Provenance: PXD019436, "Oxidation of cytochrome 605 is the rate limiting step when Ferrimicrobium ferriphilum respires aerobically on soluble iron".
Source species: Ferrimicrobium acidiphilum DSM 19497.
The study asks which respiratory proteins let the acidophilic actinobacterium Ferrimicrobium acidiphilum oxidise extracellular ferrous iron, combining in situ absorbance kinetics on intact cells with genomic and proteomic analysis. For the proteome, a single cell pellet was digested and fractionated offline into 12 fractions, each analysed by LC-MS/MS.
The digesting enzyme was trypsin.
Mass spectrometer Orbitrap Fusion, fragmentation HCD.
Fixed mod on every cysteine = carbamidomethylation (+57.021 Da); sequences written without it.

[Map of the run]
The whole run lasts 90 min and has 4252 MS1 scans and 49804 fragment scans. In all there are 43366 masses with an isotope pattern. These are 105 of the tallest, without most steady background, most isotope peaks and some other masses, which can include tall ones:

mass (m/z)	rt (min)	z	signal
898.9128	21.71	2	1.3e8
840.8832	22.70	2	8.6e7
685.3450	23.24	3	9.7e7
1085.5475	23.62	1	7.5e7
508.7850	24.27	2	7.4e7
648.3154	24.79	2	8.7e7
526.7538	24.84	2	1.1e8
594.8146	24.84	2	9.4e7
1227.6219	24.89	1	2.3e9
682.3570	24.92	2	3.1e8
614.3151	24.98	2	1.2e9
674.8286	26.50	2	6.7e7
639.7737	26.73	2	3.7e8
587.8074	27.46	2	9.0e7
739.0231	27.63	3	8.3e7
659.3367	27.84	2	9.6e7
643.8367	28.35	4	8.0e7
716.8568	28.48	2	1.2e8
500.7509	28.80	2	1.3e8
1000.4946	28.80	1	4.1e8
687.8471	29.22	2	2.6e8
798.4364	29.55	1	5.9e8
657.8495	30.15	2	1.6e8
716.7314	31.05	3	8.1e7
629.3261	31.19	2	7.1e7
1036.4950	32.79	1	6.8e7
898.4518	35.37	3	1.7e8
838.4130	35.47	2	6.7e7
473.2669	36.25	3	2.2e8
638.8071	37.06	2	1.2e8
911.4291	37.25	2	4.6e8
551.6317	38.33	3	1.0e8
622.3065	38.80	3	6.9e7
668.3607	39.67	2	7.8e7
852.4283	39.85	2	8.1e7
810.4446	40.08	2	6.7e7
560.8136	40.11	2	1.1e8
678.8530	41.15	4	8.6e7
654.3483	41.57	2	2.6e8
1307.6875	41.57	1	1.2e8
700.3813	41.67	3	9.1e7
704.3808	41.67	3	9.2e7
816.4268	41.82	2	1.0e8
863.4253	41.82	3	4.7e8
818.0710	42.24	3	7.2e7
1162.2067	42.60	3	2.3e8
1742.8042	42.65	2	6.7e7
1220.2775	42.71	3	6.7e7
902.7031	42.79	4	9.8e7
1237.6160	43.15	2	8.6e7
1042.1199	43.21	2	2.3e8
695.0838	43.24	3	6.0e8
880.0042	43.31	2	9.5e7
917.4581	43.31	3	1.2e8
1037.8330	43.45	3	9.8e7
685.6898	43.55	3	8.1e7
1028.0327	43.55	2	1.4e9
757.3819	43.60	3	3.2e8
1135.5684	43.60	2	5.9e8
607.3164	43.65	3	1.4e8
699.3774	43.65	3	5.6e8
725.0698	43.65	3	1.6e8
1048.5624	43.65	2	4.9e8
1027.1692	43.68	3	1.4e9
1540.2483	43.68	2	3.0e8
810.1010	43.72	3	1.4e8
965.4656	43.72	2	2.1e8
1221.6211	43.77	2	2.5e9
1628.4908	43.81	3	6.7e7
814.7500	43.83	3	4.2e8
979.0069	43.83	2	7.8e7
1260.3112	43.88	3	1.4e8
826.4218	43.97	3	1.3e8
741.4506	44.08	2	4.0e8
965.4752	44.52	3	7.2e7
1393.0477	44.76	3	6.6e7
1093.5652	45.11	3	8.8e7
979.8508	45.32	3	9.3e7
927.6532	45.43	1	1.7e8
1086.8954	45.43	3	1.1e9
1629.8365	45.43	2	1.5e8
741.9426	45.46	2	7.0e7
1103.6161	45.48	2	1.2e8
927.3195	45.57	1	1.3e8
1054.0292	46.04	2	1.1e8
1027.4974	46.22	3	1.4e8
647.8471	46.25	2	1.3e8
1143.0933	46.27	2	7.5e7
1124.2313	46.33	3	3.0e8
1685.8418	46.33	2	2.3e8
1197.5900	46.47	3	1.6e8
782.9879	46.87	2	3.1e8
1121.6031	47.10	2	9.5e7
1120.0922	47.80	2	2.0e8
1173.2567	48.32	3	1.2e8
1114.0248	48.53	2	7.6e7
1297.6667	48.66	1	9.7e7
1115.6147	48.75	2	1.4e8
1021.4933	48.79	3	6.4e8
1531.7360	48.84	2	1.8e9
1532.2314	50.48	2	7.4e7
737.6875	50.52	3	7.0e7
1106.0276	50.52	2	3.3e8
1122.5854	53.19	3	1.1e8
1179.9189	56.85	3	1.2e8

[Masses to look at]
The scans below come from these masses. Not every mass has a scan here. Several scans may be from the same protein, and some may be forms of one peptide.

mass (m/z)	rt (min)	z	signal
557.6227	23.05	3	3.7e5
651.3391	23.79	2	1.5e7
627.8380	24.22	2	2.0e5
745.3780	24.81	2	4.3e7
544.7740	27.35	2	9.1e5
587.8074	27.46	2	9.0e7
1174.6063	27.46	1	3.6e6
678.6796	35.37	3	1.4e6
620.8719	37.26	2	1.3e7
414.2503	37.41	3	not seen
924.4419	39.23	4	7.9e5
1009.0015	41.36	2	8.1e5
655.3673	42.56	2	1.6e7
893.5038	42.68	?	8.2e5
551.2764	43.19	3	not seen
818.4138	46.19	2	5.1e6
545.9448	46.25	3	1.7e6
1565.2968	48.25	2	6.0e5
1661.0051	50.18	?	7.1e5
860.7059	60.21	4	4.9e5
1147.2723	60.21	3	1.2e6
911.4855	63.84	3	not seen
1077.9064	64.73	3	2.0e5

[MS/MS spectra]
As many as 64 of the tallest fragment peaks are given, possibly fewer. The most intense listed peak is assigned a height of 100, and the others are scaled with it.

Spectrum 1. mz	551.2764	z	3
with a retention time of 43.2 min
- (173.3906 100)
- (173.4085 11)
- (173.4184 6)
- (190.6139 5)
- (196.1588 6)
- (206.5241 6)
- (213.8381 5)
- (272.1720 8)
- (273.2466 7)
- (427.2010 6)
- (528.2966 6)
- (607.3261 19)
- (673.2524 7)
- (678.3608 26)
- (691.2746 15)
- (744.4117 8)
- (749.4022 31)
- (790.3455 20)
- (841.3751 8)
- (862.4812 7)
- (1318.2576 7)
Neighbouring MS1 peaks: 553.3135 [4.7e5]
Matches:
1) TDM[+15.9949]GGAAAVLAAMSTLR, 0.90
Identified fragments:
y5 607.33
y6 678.36
b8 691.27
y7 749.40
b9 790.35
y8 862.48

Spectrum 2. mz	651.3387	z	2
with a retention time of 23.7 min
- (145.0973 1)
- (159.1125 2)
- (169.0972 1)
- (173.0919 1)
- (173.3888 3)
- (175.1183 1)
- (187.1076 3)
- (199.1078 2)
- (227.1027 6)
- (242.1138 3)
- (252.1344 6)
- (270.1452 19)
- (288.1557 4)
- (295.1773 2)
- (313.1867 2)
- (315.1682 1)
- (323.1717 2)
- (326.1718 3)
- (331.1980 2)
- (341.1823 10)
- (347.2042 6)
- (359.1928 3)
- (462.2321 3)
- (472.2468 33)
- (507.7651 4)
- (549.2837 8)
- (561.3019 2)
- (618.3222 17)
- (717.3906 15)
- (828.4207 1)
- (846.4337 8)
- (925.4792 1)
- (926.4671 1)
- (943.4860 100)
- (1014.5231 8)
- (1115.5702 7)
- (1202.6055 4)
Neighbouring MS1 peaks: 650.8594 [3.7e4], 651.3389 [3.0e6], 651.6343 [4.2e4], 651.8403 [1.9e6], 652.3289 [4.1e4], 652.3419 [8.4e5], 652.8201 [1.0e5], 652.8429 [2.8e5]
Matches:
1) VSTAPEVGVDATR, 0.99
Identified fragments:
internal TA-CO 145.10
a2 159.11
b2-H2O 169.10
internal TA 173.09
y1 175.12
b2 187.11
internal PE-CO 199.11
internal PE 227.10
b3-H2O 270.15
b3 288.16
internal PEV 326.17
a4 331.20
b4-H2O 341.18
y3 347.20
b4 359.19
y4 462.23
y9 2+ 472.25
y10 2+ 507.77
y11-H2O 2+ 549.28
y5 561.30
y6 618.32
y7 717.39
y8-H2O 828.42
y8 846.43
y9-H2O 925.48
y9-NH3 926.47
y9 943.49
y10 1014.52
y11 1115.57
y12 1202.61

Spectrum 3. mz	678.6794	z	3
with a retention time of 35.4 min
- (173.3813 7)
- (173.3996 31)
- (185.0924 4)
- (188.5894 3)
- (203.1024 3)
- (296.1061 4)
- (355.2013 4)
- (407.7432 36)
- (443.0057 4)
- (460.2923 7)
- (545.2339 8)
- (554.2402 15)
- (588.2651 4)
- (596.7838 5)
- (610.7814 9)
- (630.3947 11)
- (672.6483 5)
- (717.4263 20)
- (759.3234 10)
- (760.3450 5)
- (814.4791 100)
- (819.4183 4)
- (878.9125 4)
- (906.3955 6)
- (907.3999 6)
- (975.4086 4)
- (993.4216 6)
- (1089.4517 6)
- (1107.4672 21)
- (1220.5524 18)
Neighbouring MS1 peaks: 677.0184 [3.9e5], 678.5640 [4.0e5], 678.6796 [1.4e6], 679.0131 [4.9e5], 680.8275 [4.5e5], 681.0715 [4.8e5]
Matches:
1) CYAQHVFSNLPSGIIATR, 0.90
Identified fragments:
internal PS 185.09
a2 296.11
y8 2+ 407.74
y4 460.29
b9-H2O 2+ 545.23
b9 2+ 554.24
b10 2+ 610.78
y6 630.39
y7 717.43
b6 759.32
y8 814.48
b7 906.40
b7 isotope 907.40
b8-H2O 975.41
b8 993.42
b9-H2O 1089.45
b9 1107.47
b10 1220.55

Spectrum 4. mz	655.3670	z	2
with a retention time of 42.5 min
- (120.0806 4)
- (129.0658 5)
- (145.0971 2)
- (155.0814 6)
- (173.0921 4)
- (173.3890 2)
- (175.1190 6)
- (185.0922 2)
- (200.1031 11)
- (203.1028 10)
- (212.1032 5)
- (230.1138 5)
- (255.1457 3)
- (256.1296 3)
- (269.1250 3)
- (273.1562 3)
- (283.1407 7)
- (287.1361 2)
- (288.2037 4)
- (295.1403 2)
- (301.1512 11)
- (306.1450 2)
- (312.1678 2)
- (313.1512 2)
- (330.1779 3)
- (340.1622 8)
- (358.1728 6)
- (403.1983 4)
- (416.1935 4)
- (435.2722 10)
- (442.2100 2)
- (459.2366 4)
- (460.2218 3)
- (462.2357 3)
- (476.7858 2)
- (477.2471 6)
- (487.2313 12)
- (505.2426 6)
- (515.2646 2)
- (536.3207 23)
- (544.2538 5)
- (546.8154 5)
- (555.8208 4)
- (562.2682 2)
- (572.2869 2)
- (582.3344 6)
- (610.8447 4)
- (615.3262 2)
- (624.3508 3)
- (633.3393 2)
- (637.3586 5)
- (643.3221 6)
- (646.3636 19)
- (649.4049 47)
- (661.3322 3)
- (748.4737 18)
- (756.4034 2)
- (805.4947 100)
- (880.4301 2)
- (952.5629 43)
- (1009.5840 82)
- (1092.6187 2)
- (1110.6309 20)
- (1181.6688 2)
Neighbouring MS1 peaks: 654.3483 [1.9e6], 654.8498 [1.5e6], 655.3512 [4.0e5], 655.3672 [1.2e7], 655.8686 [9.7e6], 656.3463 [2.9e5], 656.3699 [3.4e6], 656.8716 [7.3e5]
Matches:
1) AGATGFGVLTFIR, 0.99
Identified fragments:
F immonium 120.08
b2 129.07
internal AT-CO 145.10
internal AT-H2O 155.08
internal AT 173.09
y1 175.12
b3 200.10
internal GAT-H2O 212.10
internal GAT 230.11
a4 273.16
b4-H2O 283.14
internal GATG 287.14
y2 288.20
b4 301.15
internal TGF 306.15
a5 330.18
b5-H2O 340.16
b5 358.17
y3 435.27
y8 2+ 476.79
a6 477.25
b6-H2O 487.23
b6 505.24
y4 536.32
b7-H2O 544.25
y10-H2O 2+ 546.82
y10 2+ 555.82
b7 562.27
y11-H2O 2+ 582.33
y12-H2O 2+ 610.84
a8 633.34
b8-H2O 643.32
precursor-H2O 2+ 646.36
y5 649.40
b8 661.33
y6 748.47
b9-H2O 756.40
y7 805.49
y8 952.56
y9 1009.58
y10-H2O 1092.62
y10 1110.63
y11 1181.67

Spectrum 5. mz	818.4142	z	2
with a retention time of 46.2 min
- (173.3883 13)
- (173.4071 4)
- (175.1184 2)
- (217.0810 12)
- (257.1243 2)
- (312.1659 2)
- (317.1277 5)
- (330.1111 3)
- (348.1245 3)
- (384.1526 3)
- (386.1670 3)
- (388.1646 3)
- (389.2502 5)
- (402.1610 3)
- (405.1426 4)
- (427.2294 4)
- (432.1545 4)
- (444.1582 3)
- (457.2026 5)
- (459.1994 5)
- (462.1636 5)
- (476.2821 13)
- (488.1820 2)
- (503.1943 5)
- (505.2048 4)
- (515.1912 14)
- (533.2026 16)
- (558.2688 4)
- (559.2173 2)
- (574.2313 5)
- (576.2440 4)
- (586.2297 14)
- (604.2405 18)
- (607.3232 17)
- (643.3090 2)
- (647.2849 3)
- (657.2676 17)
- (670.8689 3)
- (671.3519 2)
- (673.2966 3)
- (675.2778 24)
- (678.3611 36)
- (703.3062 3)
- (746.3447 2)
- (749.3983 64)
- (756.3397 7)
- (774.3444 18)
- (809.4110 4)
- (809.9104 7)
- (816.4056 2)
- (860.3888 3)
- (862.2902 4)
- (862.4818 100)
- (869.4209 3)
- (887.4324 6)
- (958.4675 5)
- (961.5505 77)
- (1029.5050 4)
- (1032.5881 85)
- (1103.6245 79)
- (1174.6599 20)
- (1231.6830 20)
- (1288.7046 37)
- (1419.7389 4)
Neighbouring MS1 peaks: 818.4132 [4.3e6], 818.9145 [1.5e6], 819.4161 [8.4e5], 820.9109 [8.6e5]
Against scan 1, the neutral mass is about 15.99 Da lighter. Shared peaks include scan 1's y5, y6, y7 and y8. Moved by the same mass: that scan's b8 to 675.28, b9 to 774.34.
Matches:
1) TDMGGAAAVLAAMSTLR, 0.99
Identified fragments:
y1 175.12
b2 217.08
internal GGAA 257.12
internal MGGA 317.13
b3-H2O 330.11
b3 348.12
y3 389.25
b4 405.14
b5-H2O 444.16
b5 462.16
y4 476.28
a6 505.20
b6-H2O 515.19
b6 533.20
a7 576.24
b7-H2O 586.23
b7 604.24
y5 607.32
a8 647.28
b8-H2O 657.27
b8 675.28
y6 678.36
y7 749.40
b9-H2O 756.34
b9 774.34
precursor-H2O 2+ 809.41
precursor-H2O 2+ isotope 809.91
y8 862.48
b10-H2O 869.42
b10 887.43
b11 958.47
y9 961.55
b12 1029.51
y10 1032.59
y11 1103.62
y12 1174.66
y13 1231.68
y14 1288.70
y15 1419.74

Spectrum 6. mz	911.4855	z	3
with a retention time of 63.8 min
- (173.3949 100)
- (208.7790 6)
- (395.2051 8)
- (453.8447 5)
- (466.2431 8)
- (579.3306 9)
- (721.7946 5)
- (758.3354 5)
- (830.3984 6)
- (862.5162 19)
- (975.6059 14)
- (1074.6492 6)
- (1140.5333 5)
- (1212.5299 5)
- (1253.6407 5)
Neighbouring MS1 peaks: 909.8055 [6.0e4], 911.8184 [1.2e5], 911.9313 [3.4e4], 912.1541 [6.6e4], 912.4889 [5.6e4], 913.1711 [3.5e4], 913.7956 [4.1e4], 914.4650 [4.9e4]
Matches:
1) VSLPELDEEQLEEFVIGLLLAGYR, 0.90
Identified fragments:
y3 395.21
y4 466.24
y5 579.33
y8 862.52
y9 975.61
y10 1074.65
b10 1140.53
b11 1253.64

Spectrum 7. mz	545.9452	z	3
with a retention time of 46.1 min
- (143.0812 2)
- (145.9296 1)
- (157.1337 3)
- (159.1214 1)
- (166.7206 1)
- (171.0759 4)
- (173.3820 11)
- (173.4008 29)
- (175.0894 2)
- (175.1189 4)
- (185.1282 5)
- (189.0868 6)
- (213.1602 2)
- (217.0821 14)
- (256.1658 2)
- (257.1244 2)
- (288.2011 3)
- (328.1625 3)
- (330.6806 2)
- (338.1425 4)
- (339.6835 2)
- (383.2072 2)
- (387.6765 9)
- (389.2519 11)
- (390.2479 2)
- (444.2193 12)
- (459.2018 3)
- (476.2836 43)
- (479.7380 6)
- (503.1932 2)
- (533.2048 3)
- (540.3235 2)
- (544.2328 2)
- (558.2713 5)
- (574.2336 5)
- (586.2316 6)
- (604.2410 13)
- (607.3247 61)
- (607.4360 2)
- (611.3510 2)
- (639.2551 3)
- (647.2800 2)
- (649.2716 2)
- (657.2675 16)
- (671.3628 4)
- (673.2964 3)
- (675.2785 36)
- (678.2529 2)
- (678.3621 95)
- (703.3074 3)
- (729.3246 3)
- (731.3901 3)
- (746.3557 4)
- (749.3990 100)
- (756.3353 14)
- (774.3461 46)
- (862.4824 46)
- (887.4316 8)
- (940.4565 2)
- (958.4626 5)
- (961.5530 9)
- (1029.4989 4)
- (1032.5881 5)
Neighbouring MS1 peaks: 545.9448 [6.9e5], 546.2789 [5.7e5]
Same neutral mass as scan 5, in a different charge state and at about the same time. The peaks in common include scan 5's y3, y4, y5, y6, y7, y8, y9 and y10.
Matches:
1) TDMGGAAAVLAAMSTLR, 0.99
Identified fragments:
internal AA 143.08
internal LA-CO 157.13
y1 175.12
internal LA 185.13
a2 189.09
internal VL 213.16
b2 217.08
internal LAA 256.17
internal GGAA 257.12
y2 288.20
y6-H2O 2+ 330.68
y6 2+ 339.68
y3 389.25
y4 476.28
b6 533.20
b7-H2O 586.23
b7 604.24
y5 607.32
a8 647.28
b8-H2O 657.27
b8 675.28
y6 678.36
y7-H2O 731.39
a9 746.36
y7 749.40
b9-H2O 756.34
b9 774.35
y8 862.48
b10 887.43
b11-H2O 940.46
b11 958.46
y9 961.55
b12 1029.50
y10 1032.59

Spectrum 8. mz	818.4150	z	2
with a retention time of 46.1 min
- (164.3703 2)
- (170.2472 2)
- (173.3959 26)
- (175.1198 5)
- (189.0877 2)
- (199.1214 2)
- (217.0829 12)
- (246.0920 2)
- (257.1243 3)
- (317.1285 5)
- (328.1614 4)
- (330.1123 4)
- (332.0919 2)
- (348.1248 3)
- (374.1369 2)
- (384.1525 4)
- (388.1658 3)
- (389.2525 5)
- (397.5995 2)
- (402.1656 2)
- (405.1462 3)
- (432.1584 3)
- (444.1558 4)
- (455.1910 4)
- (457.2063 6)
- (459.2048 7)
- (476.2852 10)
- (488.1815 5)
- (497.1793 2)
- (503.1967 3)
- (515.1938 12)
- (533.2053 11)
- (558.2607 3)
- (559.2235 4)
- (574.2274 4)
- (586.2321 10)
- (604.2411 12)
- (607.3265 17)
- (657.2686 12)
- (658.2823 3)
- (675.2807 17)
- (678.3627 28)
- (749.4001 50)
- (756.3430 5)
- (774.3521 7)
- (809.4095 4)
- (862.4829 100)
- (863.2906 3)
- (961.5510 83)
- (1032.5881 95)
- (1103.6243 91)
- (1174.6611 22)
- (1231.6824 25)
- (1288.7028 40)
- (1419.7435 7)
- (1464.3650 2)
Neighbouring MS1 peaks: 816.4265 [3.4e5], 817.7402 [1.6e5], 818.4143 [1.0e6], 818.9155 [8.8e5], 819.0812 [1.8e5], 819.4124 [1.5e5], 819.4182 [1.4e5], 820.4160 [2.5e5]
The same precursor as scan 5 and at about the same time. The peaks in common include that scan's y8, y9, y10, y11, y12, y13, y14 and y15.
Matches:
1) TDMGGAAAVLAAMSTLR, 0.99
Identified fragments:
y1 175.12
a2 189.09
b2 217.08
internal MGG 246.09
internal GGAA 257.12
internal MGGA 317.13
b3-H2O 330.11
b3 348.12
y3 389.25
b4 405.15
b5-H2O 444.16
y4 476.29
b6-H2O 515.19
b6 533.21
b7-H2O 586.23
b7 604.24
y5 607.33
b8-H2O 657.27
b8 675.28
y6 678.36
y7 749.40
b9-H2O 756.34
b9 774.35
precursor-H2O 2+ 809.41
y8 862.48
y9 961.55
y10 1032.59
y11 1103.62
y12 1174.66
y13 1231.68
y14 1288.70
y15 1419.74

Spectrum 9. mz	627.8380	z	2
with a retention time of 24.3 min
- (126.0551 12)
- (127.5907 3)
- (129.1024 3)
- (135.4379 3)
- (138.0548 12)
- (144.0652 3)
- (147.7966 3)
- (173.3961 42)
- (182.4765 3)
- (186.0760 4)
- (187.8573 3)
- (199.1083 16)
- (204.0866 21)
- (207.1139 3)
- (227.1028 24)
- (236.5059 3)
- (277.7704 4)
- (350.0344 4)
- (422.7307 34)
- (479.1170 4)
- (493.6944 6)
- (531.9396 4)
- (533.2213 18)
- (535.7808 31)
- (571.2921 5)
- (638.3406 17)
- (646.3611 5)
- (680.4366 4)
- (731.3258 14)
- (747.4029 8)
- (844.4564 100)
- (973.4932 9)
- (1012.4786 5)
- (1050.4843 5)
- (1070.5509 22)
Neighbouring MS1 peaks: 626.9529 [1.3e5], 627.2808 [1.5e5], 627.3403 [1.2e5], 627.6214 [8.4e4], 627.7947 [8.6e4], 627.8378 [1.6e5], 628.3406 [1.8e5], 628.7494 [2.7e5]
Matches:
1) IAPEPTTEQLR, 0.99
Identified fragments:
internal PT 199.11
internal PE 227.10
y7 2+ 422.73
y9 2+ 535.78
y10 2+ 571.29
y5 646.36
y6 747.40
y7 844.46
y8 973.49
y9 1070.55

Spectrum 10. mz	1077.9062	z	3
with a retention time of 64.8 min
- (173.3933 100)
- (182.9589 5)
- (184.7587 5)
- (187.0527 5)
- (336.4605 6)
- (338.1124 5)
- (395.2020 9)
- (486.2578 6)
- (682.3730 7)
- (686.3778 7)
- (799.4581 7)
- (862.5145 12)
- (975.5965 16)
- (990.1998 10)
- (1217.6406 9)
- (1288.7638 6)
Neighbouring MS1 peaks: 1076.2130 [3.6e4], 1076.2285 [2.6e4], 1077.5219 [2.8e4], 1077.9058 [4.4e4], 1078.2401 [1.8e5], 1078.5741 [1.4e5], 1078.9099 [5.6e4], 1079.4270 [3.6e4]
Against scan 6, this peptide measures about 499.26 Da heavier. The peaks in common include that scan's y3, y8 and y9.
Matches:
1) LSEVAVSLPELDEEQLEEFVIGLLLAGYR, 0.60
Identified fragments:
y3 395.20
b7 686.38
b8 799.46
y8 862.51
y9 975.60

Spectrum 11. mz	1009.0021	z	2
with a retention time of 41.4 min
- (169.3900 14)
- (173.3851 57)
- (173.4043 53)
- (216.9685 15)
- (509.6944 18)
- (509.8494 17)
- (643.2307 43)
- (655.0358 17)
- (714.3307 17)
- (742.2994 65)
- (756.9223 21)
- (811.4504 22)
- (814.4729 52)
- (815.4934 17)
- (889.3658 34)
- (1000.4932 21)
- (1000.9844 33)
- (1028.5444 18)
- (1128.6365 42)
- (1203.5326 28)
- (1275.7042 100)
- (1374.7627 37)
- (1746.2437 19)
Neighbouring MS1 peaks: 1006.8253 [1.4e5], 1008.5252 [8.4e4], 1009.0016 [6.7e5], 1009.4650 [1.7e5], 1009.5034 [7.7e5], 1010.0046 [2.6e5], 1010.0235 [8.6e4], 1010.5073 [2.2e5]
Matches:
1) CYAQ[-17.0265]HVFSNLPSGIIATR, 0.35
Identified fragments:
b5 643.23
b6 742.30
y8 814.47
b7 889.37
precursor-NH3 2+ 1000.49
y11 1128.64
b10 1203.53
y12 1275.70
y13 1374.76

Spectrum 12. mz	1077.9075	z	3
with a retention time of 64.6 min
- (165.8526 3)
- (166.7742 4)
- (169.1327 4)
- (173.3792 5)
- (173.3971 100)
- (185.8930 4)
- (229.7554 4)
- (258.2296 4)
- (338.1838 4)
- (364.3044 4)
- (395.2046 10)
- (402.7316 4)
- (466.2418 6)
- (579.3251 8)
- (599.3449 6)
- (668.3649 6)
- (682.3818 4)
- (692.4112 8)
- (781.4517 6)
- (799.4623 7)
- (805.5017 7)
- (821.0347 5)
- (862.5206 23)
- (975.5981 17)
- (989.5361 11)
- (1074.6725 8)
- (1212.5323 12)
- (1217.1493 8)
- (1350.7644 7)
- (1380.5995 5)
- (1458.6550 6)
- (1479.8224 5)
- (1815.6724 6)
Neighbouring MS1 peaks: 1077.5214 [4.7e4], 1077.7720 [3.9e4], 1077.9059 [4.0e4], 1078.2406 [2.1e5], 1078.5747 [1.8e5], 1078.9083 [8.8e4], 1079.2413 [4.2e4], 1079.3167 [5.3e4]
Relative to scan 6, this peptide measures about 499.27 Da heavier. Recurring here: scan 6's y3, y4, y5, y8, y9 and y10.
Matches:
1) LSEVAVSLPELDEEQLEEFVIGLLLAGYR, 0.90
Identified fragments:
y2 338.18
y3 395.20
y4 466.24
y5 579.33
b6 599.34
b7-H2O 668.36
y6 692.41
b8-H2O 781.45
b8 799.46
y7 805.50
y8 862.52
y9 975.60
y10 1074.67
y21 2+ 1217.15
y12 1350.76
y13 1479.82

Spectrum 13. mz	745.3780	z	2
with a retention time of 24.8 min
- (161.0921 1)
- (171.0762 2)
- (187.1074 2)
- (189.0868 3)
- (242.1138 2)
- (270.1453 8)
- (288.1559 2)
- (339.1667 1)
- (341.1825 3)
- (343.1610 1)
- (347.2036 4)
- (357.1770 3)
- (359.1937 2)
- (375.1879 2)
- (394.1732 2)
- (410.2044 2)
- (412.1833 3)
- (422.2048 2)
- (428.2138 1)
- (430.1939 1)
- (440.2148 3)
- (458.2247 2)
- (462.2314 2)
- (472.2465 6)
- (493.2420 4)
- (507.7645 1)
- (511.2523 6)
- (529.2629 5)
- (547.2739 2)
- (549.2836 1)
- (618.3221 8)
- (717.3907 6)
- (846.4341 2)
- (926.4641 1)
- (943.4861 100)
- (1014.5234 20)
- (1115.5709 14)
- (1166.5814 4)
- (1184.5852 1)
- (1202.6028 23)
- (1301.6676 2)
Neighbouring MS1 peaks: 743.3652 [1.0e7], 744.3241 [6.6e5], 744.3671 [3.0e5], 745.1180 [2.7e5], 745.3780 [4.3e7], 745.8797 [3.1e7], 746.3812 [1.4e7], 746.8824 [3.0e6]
Relative to scan 2, the neutral mass is about 188.08 Da heavier. Recurring here: scan 2's y7, y8, y9, y9 2+, y10, y10 2+, y11 and y12. Moved by the same mass: scan 2's b2 to 375.19 (b4 here), b4 to 547.27 (b6 here).
Matches:
1) TSVSTAPEVGVDATR, 0.99
Identified fragments:
a2 161.09
b2-H2O 171.08
internal SV 187.11
b2 189.09
b3-H2O 270.15
b3 288.16
internal GVDA 343.16
y3 347.20
b4-H2O 357.18
internal VSTA 359.19
b4 375.19
b5-H2O 458.22
y4 462.23
y9 2+ 472.25
y10 2+ 507.76
b6-H2O 529.26
b6 547.27
y11-H2O 2+ 549.28
y6 618.32
y7 717.39
y8 846.43
y9-NH3 926.46
y9 943.49
y10 1014.52
y11 1115.57
y12-H2O 1184.59
y12 1202.60
y13 1301.67

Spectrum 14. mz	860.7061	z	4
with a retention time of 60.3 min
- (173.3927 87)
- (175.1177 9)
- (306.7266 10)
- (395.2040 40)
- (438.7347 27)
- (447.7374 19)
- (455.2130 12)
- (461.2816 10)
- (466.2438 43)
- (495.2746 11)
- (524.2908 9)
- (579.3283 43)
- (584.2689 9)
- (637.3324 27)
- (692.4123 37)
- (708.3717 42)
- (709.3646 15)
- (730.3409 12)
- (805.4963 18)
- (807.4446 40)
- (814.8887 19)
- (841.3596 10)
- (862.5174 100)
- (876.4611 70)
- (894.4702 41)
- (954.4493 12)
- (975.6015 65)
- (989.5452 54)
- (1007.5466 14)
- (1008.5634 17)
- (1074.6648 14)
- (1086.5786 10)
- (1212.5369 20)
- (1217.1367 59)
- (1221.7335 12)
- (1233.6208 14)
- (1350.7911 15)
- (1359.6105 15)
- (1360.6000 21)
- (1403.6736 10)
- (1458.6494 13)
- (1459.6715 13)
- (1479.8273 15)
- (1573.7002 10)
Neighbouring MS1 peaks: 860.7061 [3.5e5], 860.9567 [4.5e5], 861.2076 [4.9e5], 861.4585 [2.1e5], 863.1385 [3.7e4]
Against scan 12, the neutral mass is about 208.09 Da heavier. Shared peaks include scan 12's y6, y7, y8, y9, y10, y12, y13 and y21 2+. Moved by the same mass: scan 12's b6 to 807.44 (b8 here), b8 to 1007.55 (b10 here).
Matches:
1) AHLSEVAVSLPELDEEQLEEFVIGLLLAGYR, 0.99
Identified fragments:
y1 175.12
y3 395.20
b9-H2O 2+ 438.73
b9 2+ 447.74
internal PELD 455.21
y4 466.24
b10-H2O 2+ 495.27
y5 579.33
b6 637.33
y6 692.41
b7 708.37
y7 805.50
b8 807.44
y8 862.52
b9-H2O 876.46
b9 894.47
y9 975.60
b10-H2O 989.55
b10 1007.55
y10 1074.66
y21 2+ 1217.14
y11 1221.73
y12 1350.79
y13 1479.83

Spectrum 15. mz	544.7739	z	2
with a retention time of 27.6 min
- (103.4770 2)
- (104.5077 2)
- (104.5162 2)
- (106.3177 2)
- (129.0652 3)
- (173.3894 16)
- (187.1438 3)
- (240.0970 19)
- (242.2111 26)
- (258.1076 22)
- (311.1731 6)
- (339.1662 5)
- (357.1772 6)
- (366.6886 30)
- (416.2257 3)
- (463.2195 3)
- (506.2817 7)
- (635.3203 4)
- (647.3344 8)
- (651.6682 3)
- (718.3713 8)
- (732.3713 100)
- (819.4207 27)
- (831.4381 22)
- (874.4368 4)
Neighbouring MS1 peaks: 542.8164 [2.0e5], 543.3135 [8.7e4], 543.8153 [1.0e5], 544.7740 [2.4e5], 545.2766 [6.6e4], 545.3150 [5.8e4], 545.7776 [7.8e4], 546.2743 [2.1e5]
Matches:
1) EQVPESLMR, 0.99
Identified fragments:
b2-H2O 240.10
b2 258.11
b3-H2O 339.17
b3 357.18
y6 2+ 366.69
y7 2+ 416.23
y4 506.28
y5 635.32
y6 732.37
y7 831.44

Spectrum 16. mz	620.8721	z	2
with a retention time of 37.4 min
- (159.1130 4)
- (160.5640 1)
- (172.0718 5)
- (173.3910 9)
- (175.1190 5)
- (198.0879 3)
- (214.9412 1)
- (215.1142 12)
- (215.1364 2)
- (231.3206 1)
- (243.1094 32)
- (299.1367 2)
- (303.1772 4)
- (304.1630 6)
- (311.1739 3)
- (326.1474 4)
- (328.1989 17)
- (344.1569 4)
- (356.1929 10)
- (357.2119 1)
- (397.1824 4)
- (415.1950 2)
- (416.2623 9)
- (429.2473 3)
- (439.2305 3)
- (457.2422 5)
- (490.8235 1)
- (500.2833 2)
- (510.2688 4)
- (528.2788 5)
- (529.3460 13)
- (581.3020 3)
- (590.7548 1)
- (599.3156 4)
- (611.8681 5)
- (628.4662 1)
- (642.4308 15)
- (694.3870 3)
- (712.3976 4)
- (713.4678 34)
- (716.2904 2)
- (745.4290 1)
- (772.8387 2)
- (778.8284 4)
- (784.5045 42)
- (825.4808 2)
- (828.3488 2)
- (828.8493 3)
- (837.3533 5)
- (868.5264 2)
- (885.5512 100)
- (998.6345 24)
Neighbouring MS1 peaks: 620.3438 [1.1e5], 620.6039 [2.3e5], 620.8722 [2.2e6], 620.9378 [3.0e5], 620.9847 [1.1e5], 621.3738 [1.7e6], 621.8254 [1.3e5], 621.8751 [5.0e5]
Matches:
1) GGGAITAALLLQR, 0.99
Identified fragments:
b3 172.07
y1 175.12
a4 215.11
b4 243.11
y2 303.18
a5 328.20
b5 356.19
internal AITA 357.21
y3 416.26
a6 429.25
b6-H2O 439.23
b6 457.24
a7 500.28
b7-H2O 510.27
b7 528.28
y4 529.35
b8-H2O 581.30
b8 599.32
precursor-H2O 2+ 611.87
y5 642.43
b9-H2O 694.39
b9 712.40
y6 713.47
y7 784.50
b10 825.48
y8-NH3 868.53
y8 885.55
y9 998.63

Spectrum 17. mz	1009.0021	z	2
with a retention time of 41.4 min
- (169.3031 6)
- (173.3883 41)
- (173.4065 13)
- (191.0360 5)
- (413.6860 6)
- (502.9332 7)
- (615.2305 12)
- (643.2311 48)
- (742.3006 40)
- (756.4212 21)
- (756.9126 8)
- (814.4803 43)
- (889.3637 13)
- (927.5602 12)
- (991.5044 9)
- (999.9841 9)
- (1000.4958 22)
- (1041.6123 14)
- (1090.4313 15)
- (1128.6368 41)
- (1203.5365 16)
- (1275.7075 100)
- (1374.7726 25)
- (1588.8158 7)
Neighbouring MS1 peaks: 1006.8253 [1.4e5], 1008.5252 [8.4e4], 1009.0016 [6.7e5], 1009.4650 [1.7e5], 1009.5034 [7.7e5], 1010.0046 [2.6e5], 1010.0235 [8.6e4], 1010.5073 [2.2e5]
Matches:
1) CYAQ[-17.0265]HVFSNLPSGIIATR, 0.40
Identified fragments:
b5 643.23
b6 742.30
y14 2+ 756.42
y8 814.48
b7 889.36
y9 927.56
precursor-H2O 2+ 999.98
precursor-NH3 2+ 1000.50
y10 1041.61
b9 1090.43
y11 1128.64
b10 1203.54
y12 1275.71
y13 1374.77

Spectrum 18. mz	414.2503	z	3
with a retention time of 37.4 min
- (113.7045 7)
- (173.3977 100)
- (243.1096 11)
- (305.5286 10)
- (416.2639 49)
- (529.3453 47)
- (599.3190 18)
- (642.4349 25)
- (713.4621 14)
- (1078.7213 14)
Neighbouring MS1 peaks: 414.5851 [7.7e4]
Same neutral mass as scan 16, at another charge and at about the same time. Shared peaks include scan 16's b4, b8, y3, y4, y5 and y6.
Matches:
1) GGGAITAALLLQR, 0.90
Identified fragments:
b4 243.11
y3 416.26
y4 529.35
b8 599.32
y5 642.43
y6 713.46

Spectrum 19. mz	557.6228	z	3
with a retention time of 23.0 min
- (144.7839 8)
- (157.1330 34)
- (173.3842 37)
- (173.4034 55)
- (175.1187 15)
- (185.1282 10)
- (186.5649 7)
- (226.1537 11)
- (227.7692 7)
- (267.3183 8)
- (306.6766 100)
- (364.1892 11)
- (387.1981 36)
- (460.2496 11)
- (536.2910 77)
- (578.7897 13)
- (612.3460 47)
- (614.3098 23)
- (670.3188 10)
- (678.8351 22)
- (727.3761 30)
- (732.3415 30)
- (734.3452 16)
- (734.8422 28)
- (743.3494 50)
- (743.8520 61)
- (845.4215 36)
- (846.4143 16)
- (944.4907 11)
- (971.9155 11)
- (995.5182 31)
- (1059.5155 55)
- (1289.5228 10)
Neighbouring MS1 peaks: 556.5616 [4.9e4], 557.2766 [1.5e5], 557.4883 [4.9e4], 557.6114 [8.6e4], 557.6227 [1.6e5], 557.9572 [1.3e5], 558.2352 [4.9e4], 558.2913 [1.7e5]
Matches:
1) RM[+15.9949]IEEGLVDPKPDR, 0.99
Identified fragments:
y1 175.12
internal PK 226.15
y5 2+ 306.68
y6 2+ 364.19
y3 387.20
precursor-CH4SO 3+ 536.29
b10 2+ 578.79
y5 612.35
y6 727.38
b6 732.34
b7 845.42
b8 944.49
b9-CH4SO 995.52
b9 1059.52

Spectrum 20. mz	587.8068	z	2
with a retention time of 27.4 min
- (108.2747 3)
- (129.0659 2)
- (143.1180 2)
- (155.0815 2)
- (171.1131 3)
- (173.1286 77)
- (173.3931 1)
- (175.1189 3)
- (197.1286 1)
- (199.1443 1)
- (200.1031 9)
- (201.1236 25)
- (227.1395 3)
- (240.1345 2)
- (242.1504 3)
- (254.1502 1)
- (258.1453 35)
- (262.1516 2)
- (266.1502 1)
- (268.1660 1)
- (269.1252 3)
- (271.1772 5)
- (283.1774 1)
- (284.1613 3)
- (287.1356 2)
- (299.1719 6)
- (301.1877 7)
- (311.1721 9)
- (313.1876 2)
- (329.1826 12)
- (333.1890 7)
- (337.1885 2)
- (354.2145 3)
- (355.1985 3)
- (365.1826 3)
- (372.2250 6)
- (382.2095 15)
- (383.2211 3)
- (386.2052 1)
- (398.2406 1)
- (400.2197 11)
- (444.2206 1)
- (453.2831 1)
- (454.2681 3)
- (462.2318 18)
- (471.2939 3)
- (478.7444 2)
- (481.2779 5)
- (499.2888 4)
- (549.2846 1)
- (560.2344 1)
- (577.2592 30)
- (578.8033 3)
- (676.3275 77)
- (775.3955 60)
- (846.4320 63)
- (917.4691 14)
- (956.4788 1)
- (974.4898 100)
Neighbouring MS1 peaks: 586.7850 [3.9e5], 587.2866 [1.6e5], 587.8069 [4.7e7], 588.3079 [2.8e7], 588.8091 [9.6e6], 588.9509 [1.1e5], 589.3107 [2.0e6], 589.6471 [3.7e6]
Matches:
1) SLGAAVVDEASR, 0.99
Identified fragments:
internal GA 129.07
internal LG-CO 143.12
internal LG 171.11
a2 173.13
y1 175.12
internal VV 199.14
internal GAA 200.10
b2 201.12
b3-H2O 240.13
internal LGA 242.15
b3 258.15
y2 262.15
internal GAAV 299.17
a4 301.19
b4-H2O 311.17
internal LGAA 313.19
b4 329.18
y3 333.19
a5 372.23
b5-H2O 382.21
b5 400.22
y4-H2O 444.22
y4 462.23
a6 471.29
y10-H2O 2+ 478.74
b6-H2O 481.28
b6 499.29
y5-NH3 560.23
y5 577.26
precursor-H2O 2+ 578.80
y6 676.33
y7 775.40
y8 846.43
y9 917.47
y10-H2O 956.48
y10 974.49

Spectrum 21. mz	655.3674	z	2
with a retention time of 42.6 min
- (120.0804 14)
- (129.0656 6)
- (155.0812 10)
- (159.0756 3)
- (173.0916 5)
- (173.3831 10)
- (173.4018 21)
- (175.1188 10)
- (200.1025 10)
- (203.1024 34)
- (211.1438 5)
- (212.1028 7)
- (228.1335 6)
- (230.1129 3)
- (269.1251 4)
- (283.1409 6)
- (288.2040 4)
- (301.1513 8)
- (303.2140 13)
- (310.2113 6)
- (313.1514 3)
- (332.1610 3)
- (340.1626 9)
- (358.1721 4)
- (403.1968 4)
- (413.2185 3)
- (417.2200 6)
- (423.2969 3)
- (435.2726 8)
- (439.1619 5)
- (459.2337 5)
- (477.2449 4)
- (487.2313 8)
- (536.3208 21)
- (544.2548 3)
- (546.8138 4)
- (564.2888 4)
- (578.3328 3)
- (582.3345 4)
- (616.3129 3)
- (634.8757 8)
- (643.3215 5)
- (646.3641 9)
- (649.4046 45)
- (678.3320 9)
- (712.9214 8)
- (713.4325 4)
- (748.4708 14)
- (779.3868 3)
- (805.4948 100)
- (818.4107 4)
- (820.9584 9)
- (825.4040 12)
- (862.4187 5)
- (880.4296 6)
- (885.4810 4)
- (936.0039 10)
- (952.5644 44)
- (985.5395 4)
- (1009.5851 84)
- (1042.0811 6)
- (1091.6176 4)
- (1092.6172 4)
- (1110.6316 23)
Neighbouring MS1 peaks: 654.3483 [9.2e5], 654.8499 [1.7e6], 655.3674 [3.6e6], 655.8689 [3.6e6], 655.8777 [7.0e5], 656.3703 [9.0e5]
The same precursor as scan 4 and at about the same time. Recurring here: scan 4's y3, y4, y5, y6, y7, y8, y9 and y10.
Matches:
1) AGATGFGVLTFIR, 0.99
Identified fragments:
F immonium 120.08
b2 129.07
internal AT-H2O 155.08
internal TG 159.08
internal AT 173.09
y1 175.12
b3 200.10
internal GAT-H2O 212.10
internal GAT 230.11
b4-H2O 283.14
y2 288.20
b4 301.15
b5-H2O 340.16
b5 358.17
y3 435.27
b6-H2O 487.23
y4 536.32
b7-H2O 544.25
y10-H2O 2+ 546.81
y11-H2O 2+ 582.33
b8-H2O 643.32
precursor-H2O 2+ 646.36
y5 649.40
y6 748.47
y7 805.49
y8 952.56
y9 1009.59
y10-H2O 1092.62
y10 1110.63

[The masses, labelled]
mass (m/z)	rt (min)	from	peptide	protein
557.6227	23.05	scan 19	RM[+15.9949]IEEGLVDPKPDR	yxeP
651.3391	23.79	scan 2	VSTAPEVGVDATR	pepA
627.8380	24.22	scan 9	IAPEPTTEQLR	pepA
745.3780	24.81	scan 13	TSVSTAPEVGVDATR	pepA
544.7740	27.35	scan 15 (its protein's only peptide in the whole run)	EQVPESLMR	rshA (rests on one peptide)
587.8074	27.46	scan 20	SLGAAVVDEASR	pepA
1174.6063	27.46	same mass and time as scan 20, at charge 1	SLGAAVVDEASR	pepA
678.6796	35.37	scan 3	CYAQHVFSNLPSGIIATR	yxeP
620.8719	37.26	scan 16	GGGAITAALLLQR	pepA
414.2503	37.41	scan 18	GGGAITAALLLQR	pepA
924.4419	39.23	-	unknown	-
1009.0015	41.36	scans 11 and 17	CYAQ[-17.0265]HVFSNLPSGIIATR (only a guess)	yxeP, if the peptide is right
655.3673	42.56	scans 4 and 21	AGATGFGVLTFIR	pepA
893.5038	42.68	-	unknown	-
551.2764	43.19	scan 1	TDM[+15.9949]GGAAAVLAAMSTLR	pepA
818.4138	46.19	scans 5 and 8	TDMGGAAAVLAAMSTLR	pepA
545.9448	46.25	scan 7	TDMGGAAAVLAAMSTLR	pepA
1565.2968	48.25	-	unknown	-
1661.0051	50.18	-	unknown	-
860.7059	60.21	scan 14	AHLSEVAVSLPELDEEQLEEFVIGLLLAGYR	pepA
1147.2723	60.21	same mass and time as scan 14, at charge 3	AHLSEVAVSLPELDEEQLEEFVIGLLLAGYR	pepA
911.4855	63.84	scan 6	VSLPELDEEQLEEFVIGLLLAGYR	pepA
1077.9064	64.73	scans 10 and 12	LSEVAVSLPELDEEQLEEFVIGLLLAGYR	pepA

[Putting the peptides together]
- Scans 1, 2, 4, 5, 6, 7, 8, 9, 12, 13, 14, 16, 18, 20 and 21: 10 peptides of Probable cytosol aminopeptidase (pepA, A0A0D8FY16). These scans cover residues 5-19, 46-99, 244-260, 396-408 and 435-447 of its 454 residues. Scan 10 may belong here too.
- Scans 3 and 19: 2 peptides of Putative hydrolase YxeP (yxeP, A0A0D8FXT0). These scans cover residues 150-181 of its 394 residues. Scans 11 and 17 may belong here too.